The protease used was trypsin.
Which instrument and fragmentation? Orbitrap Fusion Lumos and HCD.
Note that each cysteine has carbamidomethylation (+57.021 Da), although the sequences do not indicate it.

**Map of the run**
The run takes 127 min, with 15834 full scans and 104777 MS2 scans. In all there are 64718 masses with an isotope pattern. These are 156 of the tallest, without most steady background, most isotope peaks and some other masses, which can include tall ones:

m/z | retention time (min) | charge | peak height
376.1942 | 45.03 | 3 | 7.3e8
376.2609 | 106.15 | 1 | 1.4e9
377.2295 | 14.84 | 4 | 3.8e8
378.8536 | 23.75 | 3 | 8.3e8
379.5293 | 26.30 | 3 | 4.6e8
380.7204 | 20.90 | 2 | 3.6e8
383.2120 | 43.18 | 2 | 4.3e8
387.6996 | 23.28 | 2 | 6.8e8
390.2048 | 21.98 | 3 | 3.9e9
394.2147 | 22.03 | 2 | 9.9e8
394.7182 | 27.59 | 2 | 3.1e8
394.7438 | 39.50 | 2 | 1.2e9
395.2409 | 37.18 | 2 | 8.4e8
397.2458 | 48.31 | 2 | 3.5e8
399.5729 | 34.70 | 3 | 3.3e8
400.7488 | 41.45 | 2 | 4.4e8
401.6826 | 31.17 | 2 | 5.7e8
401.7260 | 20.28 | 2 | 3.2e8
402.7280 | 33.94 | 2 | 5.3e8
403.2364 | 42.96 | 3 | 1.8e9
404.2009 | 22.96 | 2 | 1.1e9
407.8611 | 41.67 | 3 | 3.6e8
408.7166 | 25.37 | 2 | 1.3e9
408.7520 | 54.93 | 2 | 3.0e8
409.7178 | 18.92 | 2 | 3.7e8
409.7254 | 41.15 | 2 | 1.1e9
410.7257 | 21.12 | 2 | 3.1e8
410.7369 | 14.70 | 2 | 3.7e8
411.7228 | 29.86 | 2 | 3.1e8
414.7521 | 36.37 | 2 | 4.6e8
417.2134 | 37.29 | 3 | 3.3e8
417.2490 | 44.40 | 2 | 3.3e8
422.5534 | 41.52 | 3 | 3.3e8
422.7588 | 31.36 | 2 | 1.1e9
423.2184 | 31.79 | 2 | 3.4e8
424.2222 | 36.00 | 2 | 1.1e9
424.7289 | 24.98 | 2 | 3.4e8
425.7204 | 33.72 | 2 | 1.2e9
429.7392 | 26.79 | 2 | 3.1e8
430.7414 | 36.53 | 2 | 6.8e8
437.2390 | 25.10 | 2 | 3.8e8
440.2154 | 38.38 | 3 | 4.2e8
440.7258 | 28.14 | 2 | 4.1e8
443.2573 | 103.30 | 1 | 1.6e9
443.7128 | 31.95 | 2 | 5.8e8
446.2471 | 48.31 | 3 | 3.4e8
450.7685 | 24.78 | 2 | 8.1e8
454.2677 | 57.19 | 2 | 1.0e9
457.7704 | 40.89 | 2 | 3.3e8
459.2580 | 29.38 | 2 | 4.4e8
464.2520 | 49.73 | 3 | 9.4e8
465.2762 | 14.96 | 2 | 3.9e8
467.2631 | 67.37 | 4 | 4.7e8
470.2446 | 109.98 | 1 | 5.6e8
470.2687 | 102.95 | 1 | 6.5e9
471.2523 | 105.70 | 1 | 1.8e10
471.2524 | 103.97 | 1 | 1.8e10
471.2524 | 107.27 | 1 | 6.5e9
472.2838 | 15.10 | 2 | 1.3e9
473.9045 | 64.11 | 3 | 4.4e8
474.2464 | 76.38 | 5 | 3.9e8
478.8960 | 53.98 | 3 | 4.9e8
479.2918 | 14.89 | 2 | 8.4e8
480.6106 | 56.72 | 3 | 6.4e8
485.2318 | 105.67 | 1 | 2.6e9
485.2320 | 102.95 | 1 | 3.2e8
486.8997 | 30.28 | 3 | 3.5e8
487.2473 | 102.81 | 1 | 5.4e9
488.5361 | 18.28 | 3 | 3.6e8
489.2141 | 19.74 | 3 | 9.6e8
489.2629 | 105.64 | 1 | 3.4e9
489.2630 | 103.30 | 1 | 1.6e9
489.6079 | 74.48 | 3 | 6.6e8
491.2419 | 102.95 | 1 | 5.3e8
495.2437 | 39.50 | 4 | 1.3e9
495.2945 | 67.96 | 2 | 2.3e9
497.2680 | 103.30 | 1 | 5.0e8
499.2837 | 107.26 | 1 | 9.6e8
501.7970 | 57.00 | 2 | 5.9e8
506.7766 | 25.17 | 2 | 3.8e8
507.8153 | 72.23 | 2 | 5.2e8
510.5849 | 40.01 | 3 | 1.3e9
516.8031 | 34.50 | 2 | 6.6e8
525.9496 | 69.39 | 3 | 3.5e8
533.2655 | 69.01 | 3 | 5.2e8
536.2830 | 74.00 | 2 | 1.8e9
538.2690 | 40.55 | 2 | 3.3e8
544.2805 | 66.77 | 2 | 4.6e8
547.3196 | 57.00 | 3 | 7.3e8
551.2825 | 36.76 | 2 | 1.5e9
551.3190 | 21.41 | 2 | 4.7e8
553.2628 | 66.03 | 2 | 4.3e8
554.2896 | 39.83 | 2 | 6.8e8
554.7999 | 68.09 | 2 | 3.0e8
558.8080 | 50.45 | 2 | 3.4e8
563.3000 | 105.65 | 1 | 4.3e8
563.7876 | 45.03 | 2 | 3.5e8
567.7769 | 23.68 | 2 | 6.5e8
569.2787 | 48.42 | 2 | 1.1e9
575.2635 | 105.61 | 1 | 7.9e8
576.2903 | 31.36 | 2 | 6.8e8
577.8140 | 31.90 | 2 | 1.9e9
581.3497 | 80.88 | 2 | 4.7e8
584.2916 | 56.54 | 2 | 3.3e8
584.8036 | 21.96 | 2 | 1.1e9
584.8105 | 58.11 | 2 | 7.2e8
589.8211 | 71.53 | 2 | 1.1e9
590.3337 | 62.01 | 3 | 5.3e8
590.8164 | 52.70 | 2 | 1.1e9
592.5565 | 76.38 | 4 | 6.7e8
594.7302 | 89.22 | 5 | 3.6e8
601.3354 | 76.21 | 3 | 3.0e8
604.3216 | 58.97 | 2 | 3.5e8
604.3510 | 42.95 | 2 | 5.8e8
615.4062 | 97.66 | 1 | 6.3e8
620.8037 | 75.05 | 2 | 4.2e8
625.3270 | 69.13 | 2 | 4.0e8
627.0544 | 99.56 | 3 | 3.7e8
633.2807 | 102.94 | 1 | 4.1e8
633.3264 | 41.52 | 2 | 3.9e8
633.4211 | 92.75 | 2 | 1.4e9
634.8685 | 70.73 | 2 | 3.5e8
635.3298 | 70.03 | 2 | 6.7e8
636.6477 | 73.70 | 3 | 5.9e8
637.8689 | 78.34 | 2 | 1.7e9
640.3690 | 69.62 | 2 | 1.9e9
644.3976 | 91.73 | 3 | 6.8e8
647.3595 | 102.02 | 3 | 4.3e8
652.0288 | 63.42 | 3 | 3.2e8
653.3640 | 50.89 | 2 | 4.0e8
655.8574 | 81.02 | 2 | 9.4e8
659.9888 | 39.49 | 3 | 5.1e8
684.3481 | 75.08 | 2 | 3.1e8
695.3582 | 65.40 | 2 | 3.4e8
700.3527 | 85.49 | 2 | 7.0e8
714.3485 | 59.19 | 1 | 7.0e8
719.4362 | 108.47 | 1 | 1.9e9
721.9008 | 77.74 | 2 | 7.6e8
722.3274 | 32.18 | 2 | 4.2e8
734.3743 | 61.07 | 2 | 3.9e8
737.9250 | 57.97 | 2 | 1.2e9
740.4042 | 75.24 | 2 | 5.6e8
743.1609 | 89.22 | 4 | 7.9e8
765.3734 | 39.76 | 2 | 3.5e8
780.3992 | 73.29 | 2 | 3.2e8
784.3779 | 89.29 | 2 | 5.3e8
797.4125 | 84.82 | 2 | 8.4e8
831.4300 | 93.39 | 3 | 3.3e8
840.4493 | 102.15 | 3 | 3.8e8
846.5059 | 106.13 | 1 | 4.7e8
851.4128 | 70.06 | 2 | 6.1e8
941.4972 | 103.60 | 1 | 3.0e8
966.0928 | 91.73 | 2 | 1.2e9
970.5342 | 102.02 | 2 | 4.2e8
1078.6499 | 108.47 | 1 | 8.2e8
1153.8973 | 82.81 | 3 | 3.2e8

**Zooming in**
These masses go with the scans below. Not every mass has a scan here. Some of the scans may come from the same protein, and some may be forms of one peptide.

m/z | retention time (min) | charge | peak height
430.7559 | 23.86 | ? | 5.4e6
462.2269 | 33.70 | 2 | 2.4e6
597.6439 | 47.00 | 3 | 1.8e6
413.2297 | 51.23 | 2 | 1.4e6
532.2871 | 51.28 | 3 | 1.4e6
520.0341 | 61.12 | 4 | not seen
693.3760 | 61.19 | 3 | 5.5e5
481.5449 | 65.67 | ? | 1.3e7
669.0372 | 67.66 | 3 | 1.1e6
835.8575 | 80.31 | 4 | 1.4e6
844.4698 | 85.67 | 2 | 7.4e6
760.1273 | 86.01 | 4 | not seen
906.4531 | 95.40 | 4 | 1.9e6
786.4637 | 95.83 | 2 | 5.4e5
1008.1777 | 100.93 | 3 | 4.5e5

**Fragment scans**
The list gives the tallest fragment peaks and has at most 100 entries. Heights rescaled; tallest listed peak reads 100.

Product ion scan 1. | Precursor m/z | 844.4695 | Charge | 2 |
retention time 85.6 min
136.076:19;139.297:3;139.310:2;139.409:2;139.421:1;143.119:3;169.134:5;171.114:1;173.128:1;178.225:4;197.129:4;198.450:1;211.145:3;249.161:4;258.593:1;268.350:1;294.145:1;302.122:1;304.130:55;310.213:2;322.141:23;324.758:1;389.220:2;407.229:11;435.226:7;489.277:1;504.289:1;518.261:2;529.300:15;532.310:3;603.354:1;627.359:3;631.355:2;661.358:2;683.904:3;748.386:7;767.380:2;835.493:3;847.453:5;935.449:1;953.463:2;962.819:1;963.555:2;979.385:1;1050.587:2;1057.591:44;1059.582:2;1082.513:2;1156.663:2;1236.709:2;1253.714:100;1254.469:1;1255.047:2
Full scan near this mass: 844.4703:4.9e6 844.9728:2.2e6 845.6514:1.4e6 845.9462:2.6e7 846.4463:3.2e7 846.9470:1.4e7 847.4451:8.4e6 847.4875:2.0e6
Assigned peaks: [(532.310, "y5"), (661.358, "y6"), (748.386, "y7"), (847.453, "y8"), (1057.591, "y10"), (529.300, "y10^2"), (1156.663, "y11"), (1253.714, "y12"), (627.359, "y12^2"), (683.904, "y13^2"), (322.141, "b3"), (435.226, "b4"), (304.130, "b3-H2O"), (294.145, "a3"), (407.229, "a4"), (169.134, "int PV-CO"), (197.129, "int PV"), (211.145, "int IP"), (310.213, "int IPV"), (136.076, "immonium Y")]
What it could be:
* GTYIPVPLVSELQSGK	0.99

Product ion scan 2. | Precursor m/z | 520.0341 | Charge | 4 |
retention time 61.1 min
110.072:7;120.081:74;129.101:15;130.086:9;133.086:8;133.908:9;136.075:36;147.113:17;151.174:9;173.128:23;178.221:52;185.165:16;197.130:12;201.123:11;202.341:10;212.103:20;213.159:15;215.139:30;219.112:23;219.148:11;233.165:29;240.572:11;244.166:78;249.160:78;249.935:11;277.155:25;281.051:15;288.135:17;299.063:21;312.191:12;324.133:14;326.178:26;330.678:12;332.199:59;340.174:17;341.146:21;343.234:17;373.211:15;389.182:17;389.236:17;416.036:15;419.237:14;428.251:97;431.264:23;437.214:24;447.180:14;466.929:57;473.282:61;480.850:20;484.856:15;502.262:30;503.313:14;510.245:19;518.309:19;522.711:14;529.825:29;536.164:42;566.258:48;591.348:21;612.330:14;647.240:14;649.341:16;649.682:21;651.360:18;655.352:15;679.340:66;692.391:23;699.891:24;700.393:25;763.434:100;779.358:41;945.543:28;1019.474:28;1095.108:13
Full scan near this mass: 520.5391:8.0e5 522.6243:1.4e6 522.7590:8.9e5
Assigned peaks: [(147.113, "y1"), (428.251, "y4"), (389.236, "y7^2"), (945.543, "y9"), (473.282, "y9^2"), (529.825, "y10^2"), (651.360, "y12^2"), (699.891, "y13^2"), (466.929, "y13^3"), (612.330, "y17^3"), (655.352, "y18^3"), (437.214, "b4"), (219.112, "b4^2"), (566.258, "b5"), (679.340, "b6"), (340.174, "b6^2"), (1019.474, "b9"), (510.245, "b9^2"), (129.101, "y1-H2O"), (130.086, "y1-NH3"), (312.191, "y6-NH3^2"), (215.139, "a2"), (324.133, "int EGH"), (341.146, "int PNE"), (518.309, "int PAHLV"), (110.072, "immonium H"), (700.393, "y13^2 iso1")]
What it could be:
* LEGHELPNELPAHLVPPSK	0.98

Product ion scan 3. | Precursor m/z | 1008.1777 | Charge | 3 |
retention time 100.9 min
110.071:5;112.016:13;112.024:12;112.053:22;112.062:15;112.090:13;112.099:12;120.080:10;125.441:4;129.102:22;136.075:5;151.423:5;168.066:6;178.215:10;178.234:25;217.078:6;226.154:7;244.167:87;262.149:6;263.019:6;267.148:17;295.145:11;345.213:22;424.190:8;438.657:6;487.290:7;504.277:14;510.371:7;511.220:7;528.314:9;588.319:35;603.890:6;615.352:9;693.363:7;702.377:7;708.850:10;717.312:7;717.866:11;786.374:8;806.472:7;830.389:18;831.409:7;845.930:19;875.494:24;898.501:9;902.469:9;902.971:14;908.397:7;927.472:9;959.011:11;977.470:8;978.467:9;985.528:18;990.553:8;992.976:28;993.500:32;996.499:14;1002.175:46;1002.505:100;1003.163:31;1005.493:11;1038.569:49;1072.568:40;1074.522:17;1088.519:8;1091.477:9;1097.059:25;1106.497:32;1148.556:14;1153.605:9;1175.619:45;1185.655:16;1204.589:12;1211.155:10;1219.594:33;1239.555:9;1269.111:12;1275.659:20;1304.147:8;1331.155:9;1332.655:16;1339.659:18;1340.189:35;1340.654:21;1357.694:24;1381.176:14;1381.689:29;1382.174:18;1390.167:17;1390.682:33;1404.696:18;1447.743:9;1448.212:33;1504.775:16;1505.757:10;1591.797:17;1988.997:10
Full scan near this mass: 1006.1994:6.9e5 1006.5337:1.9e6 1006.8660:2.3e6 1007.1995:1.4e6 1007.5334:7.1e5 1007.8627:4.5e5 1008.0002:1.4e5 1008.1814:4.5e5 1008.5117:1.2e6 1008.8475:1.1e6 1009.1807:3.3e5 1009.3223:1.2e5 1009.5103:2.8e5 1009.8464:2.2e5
Assigned peaks: [(244.167, "y2"), (345.213, "y3"), (487.290, "y5"), (615.352, "y6"), (875.494, "y8"), (1038.569, "y9"), (1175.619, "y10"), (588.319, "y10^2"), (702.377, "y12^2"), (845.930, "y15^2"), (902.469, "y16^2"), (959.011, "y17^2"), (1097.059, "y19^2"), (1153.605, "y20^2"), (717.312, "b6"), (830.389, "b7"), (977.470, "b8"), (1106.497, "b9"), (1219.594, "b10"), (1332.655, "b11"), (1504.775, "b13"), (992.976, "b17^2"), (1074.522, "b18^2"), (1204.589, "b20^2"), (1304.147, "b22^2"), (1339.659, "b23^2"), (1390.167, "b24^2"), (129.102, "y1-H2O"), (226.154, "y2-H2O"), (693.363, "y12-H2O^2"), (708.850, "b12-NH3^2"), (1331.155, "b23-NH3^2"), (1381.176, "b24-H2O^2"), (1381.689, "b24-NH3^2"), (1002.175, "precursor-H2O^3"), (1002.505, "precursor-NH3^3"), (110.071, "immonium H"), (120.080, "immonium F"), (136.075, "immonium Y"), (902.971, "y16^2 iso1"), (978.467, "b8 iso1")]
What it could be:
* KSEEENLFEIITADEVHYFLQAATPK	0.99

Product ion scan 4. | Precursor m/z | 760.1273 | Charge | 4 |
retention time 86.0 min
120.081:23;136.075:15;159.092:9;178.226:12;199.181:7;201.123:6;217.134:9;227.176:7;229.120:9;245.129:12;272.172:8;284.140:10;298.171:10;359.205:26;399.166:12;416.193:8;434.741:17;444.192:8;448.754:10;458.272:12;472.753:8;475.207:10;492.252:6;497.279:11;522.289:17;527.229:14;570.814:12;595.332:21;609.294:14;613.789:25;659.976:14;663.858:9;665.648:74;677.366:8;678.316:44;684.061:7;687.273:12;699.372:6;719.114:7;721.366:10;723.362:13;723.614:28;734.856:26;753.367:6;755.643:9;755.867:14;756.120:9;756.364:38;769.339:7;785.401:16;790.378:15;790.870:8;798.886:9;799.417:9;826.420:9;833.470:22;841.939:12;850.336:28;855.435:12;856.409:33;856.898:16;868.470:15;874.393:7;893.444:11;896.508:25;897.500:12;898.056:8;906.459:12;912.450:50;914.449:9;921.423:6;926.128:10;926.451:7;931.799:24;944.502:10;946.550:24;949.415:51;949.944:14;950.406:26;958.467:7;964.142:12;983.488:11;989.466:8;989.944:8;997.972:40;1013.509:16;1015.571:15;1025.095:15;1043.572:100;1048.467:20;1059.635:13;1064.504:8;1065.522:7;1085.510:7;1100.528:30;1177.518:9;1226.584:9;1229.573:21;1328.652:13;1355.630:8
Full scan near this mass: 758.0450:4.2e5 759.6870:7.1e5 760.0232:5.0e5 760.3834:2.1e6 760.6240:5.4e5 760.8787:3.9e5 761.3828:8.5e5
Assigned peaks: [(272.172, "y2"), (359.205, "y3"), (458.272, "y4"), (595.332, "y5"), (298.171, "y5^2"), (868.470, "y8"), (434.741, "y8^2"), (983.488, "y9"), (492.252, "y9^2"), (1226.584, "y11"), (613.789, "y11^2"), (1355.630, "y12"), (678.316, "y12^2"), (734.856, "y13^2"), (798.886, "y14^2"), (856.409, "y15^2"), (997.972, "y17^2"), (665.648, "y17^3"), (893.444, "y23^3"), (931.799, "y24^3"), (964.142, "y25^3"), (723.362, "y25^4"), (245.129, "b2"), (944.502, "b8"), (472.753, "b8^2"), (1043.572, "b9"), (522.289, "b9^2"), (570.814, "b10^2"), (663.858, "b11^2"), (721.366, "b12^2"), (785.401, "b13^2"), (841.939, "b14^2"), (906.459, "b15^2"), (1085.510, "b18^2"), (677.366, "y6-NH3"), (790.378, "y14-NH3^2"), (989.466, "y17-NH3^2"), (217.134, "a2"), (1015.571, "a9"), (755.867, "precursor-NH3^4"), (284.140, "int PW"), (399.166, "int PWD"), (527.229, "int PWDQ"), (120.081, "immonium F"), (159.092, "immonium W"), (723.614, "y25^4 iso1"), (756.120, "precursor-NH3^4 iso1")]
What it could be:
* FPDALRPFVPWDQLENEDSSVHVSPR	0.99

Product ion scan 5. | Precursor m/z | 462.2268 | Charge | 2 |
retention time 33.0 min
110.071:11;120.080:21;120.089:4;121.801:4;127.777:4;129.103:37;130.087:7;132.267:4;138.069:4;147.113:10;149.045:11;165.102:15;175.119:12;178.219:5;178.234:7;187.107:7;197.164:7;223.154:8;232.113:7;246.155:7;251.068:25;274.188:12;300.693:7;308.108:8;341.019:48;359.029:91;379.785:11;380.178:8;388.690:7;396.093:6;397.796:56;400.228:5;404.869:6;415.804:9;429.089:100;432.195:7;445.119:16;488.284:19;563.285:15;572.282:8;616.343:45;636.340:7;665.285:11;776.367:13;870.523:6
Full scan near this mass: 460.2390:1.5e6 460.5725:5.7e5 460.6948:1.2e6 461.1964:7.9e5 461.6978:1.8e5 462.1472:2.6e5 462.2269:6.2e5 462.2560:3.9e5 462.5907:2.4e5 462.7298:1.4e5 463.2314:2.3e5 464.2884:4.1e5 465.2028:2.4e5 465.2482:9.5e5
Assigned peaks: [(175.119, "y1"), (246.155, "y2"), (488.284, "y4"), (616.343, "y5"), (776.367, "y6"), (388.690, "y6^2"), (308.108, "b2"), (380.178, "y6-NH3^2"), (120.080, "immonium F")]
What it could be:
* FCQELAR	0.98

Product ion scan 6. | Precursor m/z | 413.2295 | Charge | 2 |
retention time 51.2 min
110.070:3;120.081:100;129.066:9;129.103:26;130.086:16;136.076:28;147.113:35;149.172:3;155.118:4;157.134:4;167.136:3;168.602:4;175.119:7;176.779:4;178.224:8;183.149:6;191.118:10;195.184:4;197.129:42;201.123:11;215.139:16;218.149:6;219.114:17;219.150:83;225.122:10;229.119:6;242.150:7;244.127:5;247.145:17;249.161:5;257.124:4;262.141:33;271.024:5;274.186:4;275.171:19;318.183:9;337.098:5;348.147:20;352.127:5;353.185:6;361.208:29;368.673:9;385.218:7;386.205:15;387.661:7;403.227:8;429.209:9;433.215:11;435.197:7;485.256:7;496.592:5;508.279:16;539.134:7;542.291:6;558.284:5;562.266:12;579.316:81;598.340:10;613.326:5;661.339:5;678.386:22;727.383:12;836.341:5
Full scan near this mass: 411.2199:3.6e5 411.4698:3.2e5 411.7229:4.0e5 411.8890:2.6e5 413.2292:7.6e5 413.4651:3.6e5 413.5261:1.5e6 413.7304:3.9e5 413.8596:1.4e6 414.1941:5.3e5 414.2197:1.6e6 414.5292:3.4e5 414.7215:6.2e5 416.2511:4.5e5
Assigned peaks: [(147.113, "y1"), (262.141, "y2"), (579.316, "y5"), (678.386, "y6"), (247.145, "b2"), (129.103, "y1-H2O"), (130.086, "y1-NH3"), (244.127, "y2-H2O"), (661.339, "b6-H2O"), (219.150, "a2"), (201.123, "int LD-CO"), (229.119, "int LD"), (318.183, "int GFL"), (120.081, "immonium F")]
What it could be:
* FVGFLDK	0.65

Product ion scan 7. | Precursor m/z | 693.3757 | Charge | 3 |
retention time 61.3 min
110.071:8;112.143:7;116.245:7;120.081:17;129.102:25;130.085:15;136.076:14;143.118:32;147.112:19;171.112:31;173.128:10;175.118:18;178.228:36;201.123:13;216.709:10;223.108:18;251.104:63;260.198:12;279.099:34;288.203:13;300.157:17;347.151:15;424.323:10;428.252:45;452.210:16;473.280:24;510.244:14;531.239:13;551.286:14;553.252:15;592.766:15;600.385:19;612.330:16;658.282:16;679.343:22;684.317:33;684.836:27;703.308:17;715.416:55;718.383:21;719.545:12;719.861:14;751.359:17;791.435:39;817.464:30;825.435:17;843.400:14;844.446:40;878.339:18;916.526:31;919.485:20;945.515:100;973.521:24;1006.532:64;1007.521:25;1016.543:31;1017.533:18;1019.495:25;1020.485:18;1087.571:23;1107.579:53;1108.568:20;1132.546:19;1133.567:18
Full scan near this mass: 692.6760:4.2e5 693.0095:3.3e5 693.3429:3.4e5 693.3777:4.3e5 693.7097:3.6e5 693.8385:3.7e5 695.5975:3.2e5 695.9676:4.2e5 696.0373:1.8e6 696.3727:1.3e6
Assigned peaks: [(147.112, "y1"), (428.252, "y4"), (473.280, "y9^2"), (612.330, "y17^3"), (300.157, "b3"), (679.343, "b6"), (1019.495, "b9"), (510.244, "b9^2"), (825.435, "b15^2"), (129.102, "y1-H2O"), (130.085, "y1-NH3"), (973.521, "y18-H2O^2"), (110.071, "immonium H")]
What it could be:
* LEGHELPNELPAHLVPPSK via the M+1 peak	0.40

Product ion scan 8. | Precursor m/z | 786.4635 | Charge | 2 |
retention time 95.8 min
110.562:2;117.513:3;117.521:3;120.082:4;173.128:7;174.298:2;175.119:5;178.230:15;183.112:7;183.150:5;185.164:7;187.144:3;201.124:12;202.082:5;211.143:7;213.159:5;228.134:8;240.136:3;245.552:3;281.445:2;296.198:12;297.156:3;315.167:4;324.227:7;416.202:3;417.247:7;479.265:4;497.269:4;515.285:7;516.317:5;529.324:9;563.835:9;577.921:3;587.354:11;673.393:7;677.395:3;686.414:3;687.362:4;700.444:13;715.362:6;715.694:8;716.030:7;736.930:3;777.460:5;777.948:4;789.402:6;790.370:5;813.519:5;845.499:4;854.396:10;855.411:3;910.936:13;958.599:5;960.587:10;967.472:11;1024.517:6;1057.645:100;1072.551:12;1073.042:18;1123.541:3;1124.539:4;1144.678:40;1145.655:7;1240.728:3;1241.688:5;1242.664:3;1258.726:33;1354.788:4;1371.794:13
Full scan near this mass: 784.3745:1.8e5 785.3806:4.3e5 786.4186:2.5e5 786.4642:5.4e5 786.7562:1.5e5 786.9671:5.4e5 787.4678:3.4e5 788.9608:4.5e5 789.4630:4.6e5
Assigned peaks: [(175.119, "y1"), (417.247, "y3"), (516.317, "y4"), (587.354, "y5"), (700.444, "y6"), (813.519, "y7"), (960.587, "y8"), (1057.645, "y9"), (529.324, "y9^2"), (1144.678, "y10"), (1258.726, "y11"), (1371.794, "y12"), (686.414, "y12^2"), (736.930, "y13^2"), (201.124, "b2"), (515.285, "b5"), (563.835, "y10-H2O^2"), (1240.728, "y11-H2O"), (1241.688, "y11-NH3"), (1354.788, "y12-NH3"), (677.395, "y12-H2O^2"), (183.112, "b2-H2O"), (296.198, "b3-H2O"), (497.269, "b5-H2O"), (173.128, "a2"), (777.460, "precursor-H2O^2"), (777.948, "precursor-NH3^2"), (185.164, "int VL-CO"), (202.082, "int NS"), (213.159, "int VL"), (228.134, "int LN"), (297.156, "int LNS-H2O"), (315.167, "int LNS"), (120.082, "immonium F")]
What it could be:
* VTLNSPFLLAVLER	0.99

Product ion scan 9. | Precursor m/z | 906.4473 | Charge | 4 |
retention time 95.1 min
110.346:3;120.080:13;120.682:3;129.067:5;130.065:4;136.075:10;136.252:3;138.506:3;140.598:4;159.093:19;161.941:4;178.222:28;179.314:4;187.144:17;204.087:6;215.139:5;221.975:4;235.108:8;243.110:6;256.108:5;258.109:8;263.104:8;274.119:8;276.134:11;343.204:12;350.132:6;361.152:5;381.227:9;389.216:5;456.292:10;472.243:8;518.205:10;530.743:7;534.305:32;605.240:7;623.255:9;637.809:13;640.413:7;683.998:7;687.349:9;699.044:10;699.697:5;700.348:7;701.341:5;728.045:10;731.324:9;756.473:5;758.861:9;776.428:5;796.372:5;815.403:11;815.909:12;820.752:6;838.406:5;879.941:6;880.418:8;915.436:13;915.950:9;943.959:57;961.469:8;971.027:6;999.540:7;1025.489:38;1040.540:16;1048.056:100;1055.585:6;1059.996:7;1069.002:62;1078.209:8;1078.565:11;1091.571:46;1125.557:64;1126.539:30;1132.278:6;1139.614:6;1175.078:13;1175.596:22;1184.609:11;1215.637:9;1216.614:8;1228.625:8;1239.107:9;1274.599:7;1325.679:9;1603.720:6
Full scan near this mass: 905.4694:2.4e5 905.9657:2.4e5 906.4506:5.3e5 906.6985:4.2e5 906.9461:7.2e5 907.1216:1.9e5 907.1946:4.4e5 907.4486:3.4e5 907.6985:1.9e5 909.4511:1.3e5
Assigned peaks: [(534.305, "y4"), (389.216, "y6^2"), (1078.565, "y9"), (1215.637, "y10"), (701.341, "y12^2"), (758.861, "y13^2"), (815.403, "y14^2"), (879.941, "y15^2"), (915.436, "y16^2"), (943.959, "y17^2"), (1025.489, "y18^2"), (683.998, "y18^3"), (1069.002, "y19^2"), (1125.557, "y20^2"), (1175.078, "y21^2"), (1239.107, "y22^2"), (215.139, "b2"), (343.204, "b3"), (472.243, "b4"), (700.348, "b6"), (961.469, "b8"), (1274.599, "b11"), (1059.996, "y19-H2O^2"), (796.372, "b7-H2O"), (187.144, "a2"), (129.067, "int GA"), (243.110, "int NQ"), (258.109, "int QE"), (120.080, "immonium F"), (136.075, "immonium Y"), (815.909, "y14^2 iso1")]
What it could be:
* TIQELDNFANQVLSYGAELDADHPGFKDPVYR	0.99

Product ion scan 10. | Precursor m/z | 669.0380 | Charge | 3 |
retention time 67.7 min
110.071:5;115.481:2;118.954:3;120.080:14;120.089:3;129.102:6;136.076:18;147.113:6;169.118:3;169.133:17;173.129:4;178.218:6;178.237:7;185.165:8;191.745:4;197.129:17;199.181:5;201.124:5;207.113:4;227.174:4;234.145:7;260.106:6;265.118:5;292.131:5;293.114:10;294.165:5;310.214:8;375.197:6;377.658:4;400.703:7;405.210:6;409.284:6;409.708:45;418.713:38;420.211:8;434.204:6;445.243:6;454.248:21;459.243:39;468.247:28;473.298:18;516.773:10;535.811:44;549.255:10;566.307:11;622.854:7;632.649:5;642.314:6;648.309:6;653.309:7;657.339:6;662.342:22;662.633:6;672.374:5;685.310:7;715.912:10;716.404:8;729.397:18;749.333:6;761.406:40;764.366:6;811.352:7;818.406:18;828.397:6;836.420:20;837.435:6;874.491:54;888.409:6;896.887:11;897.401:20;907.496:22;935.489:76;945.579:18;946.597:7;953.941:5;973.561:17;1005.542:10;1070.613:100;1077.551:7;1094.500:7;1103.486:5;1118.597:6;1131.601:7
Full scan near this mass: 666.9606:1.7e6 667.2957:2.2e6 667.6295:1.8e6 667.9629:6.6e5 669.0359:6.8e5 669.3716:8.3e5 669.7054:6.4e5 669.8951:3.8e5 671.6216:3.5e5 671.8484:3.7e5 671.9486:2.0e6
Assigned peaks: [(147.113, "y1"), (234.145, "y2"), (420.211, "y4"), (549.255, "y5"), (662.342, "y6"), (761.406, "y7"), (874.491, "y8"), (973.561, "y9"), (1070.613, "y10"), (535.811, "y10^2"), (294.165, "b2"), (375.197, "b6^2"), (836.420, "b7"), (418.713, "b7^2"), (935.489, "b8"), (468.247, "b8^2"), (516.773, "b9^2"), (1131.601, "b10"), (566.307, "b10^2"), (622.854, "b11^2"), (129.102, "y1-H2O"), (818.406, "b7-H2O"), (409.708, "b7-H2O^2"), (459.243, "b8-H2O^2"), (907.496, "a8"), (169.133, "int VP-CO"), (197.129, "int VP"), (310.214, "int PVI"), (409.284, "int VPVI"), (110.071, "immonium H")]
What it could be:
* HRWPATSVPVIVIEGESK	0.99

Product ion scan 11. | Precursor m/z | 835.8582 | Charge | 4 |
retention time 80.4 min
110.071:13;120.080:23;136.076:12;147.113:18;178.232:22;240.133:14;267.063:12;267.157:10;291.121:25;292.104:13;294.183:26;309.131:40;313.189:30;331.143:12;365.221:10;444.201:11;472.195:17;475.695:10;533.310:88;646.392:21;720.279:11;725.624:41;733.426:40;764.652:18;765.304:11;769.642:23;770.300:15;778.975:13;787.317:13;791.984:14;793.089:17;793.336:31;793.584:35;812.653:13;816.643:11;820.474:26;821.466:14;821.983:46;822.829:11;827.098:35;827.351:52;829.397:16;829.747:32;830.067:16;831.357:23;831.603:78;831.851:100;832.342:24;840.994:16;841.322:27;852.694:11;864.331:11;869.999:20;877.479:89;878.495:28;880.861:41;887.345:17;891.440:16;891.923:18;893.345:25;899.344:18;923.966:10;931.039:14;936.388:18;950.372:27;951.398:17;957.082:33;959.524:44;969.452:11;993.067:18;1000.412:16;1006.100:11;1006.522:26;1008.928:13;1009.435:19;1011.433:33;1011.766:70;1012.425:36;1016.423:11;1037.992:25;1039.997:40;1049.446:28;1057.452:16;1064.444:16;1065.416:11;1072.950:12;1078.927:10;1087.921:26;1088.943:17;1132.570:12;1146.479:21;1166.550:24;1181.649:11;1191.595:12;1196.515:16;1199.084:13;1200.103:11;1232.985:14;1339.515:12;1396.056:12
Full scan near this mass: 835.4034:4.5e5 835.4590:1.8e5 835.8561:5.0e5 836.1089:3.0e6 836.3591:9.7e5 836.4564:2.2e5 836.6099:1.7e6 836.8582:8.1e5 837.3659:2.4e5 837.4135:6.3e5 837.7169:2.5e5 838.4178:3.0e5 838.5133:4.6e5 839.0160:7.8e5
Assigned peaks: [(147.113, "y1"), (294.183, "y2"), (365.221, "y3"), (533.310, "y5"), (267.157, "y5^2"), (646.392, "y6"), (733.426, "y7"), (877.479, "y9"), (1006.522, "y10"), (1166.550, "y11"), (832.342, "y15^2"), (880.861, "y16^2"), (1008.928, "y18^2"), (1072.950, "y19^2"), (1146.479, "y20^2"), (793.089, "y26^4"), (309.131, "b3"), (472.195, "b4"), (787.317, "b6"), (950.372, "b7"), (475.695, "b7^2"), (1049.446, "b8"), (1196.515, "b9"), (1011.433, "b16^2"), (1087.921, "b17^2"), (936.388, "y17-NH3^2"), (1000.412, "y18-NH3^2"), (1064.444, "y19-NH3^2"), (291.121, "b3-H2O"), (292.104, "b3-NH3"), (770.300, "b6-NH3"), (1078.927, "b17-H2O^2"), (1339.515, "b22-NH3^2"), (1396.056, "b23-NH3^2"), (444.201, "a4"), (831.357, "precursor-H2O^4"), (831.603, "precursor-NH3^4"), (240.133, "int PAA"), (110.071, "immonium H"), (120.080, "immonium F"), (136.076, "immonium Y"), (793.336, "y26^4 iso1"), (793.584, "y26^4 iso2"), (831.851, "precursor-NH3^4 iso1"), (1009.435, "y18^2 iso1")]
What it could be:
* GNHYWEYVFQQQPSQEDCEGSSLPAAFK plus a calcium ion in place of two protons (+37.947 Da), site not determined	0.90

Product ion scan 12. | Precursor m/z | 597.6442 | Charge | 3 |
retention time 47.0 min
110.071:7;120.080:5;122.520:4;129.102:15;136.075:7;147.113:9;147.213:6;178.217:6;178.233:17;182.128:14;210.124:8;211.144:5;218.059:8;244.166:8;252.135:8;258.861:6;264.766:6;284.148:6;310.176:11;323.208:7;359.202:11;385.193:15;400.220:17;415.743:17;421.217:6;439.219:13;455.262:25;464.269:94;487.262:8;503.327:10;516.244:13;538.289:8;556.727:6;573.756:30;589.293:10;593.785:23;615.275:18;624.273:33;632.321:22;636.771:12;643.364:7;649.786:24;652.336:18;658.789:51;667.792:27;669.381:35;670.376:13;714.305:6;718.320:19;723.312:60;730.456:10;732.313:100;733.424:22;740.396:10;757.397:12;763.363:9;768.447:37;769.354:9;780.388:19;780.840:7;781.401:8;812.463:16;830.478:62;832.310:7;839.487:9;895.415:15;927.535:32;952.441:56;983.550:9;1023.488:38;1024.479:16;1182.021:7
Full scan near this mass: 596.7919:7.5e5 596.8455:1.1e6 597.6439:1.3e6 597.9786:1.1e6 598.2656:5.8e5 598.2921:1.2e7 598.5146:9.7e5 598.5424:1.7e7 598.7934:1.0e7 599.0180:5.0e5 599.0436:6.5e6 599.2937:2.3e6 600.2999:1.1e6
Assigned peaks: [(147.113, "y1"), (310.176, "y2"), (439.219, "y3"), (538.289, "y4"), (652.336, "y5"), (780.388, "y6"), (895.415, "y7"), (952.441, "y8"), (1023.488, "y9"), (218.059, "b2"), (669.381, "b6"), (768.447, "b7"), (839.487, "b8"), (129.102, "y1-H2O"), (763.363, "y6-NH3"), (136.075, "immonium Y")]
What it could be:
* GCLKPIVAGDQNVEYK	0.99

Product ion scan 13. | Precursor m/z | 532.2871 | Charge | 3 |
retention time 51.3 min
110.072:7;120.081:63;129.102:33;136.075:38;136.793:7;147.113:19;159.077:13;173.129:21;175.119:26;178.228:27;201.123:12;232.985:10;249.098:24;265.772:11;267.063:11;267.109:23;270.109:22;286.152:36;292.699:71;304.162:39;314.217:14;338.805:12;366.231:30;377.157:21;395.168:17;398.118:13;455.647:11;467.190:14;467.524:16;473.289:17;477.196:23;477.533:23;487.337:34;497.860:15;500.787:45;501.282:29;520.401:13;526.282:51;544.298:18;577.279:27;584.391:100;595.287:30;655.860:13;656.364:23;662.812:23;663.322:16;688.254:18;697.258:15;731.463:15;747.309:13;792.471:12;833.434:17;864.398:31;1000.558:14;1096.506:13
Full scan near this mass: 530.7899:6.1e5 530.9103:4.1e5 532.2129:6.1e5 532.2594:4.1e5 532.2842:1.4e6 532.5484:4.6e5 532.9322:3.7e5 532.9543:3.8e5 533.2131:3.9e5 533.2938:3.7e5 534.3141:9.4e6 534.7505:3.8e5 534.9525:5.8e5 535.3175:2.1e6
Assigned peaks: [(175.119, "y1"), (487.337, "y4"), (584.391, "y5"), (292.699, "y5^2"), (731.463, "y6"), (366.231, "y6^2"), (1000.558, "y9"), (500.787, "y9^2"), (544.298, "y10^2"), (267.109, "b2"), (395.168, "b3"), (595.287, "b5"), (864.398, "b8"), (655.860, "y12-H2O^2"), (656.364, "y12-NH3^2"), (249.098, "b2-H2O"), (377.157, "b3-H2O"), (577.279, "b5-H2O"), (526.282, "precursor-H2O^3"), (173.129, "int IS-CO"), (201.123, "int IS"), (270.109, "int PGD"), (110.072, "immonium H"), (120.081, "immonium F")]
What it could be:
* EHQISPGDFPALKR	0.99

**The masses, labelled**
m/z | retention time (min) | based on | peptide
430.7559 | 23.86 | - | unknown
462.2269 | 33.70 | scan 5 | FCQELAR
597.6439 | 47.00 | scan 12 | GCLKPIVAGDQNVEYK
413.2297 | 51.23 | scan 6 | FVGFLDK (uncertain)
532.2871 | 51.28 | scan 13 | EHQISPGDFPALKR
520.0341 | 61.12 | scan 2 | LEGHELPNELPAHLVPPSK
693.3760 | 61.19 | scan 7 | LEGHELPNELPAHLVPPSK via the M+1 peak (only a guess)
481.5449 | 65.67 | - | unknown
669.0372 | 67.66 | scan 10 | HRWPATSVPVIVIEGESK
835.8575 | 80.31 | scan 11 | GNHYWEYVFQQQPSQEDCEGSSLPAAFK plus a calcium ion in place of two protons (+37.947 Da), site not determined
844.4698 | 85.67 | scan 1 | GTYIPVPLVSELQSGK
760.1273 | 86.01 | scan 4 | FPDALRPFVPWDQLENEDSSVHVSPR
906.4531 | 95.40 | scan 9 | TIQELDNFANQVLSYGAELDADHPGFKDPVYR
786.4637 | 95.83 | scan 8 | VTLNSPFLLAVLER
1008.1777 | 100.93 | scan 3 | KSEEENLFEIITADEVHYFLQAATPK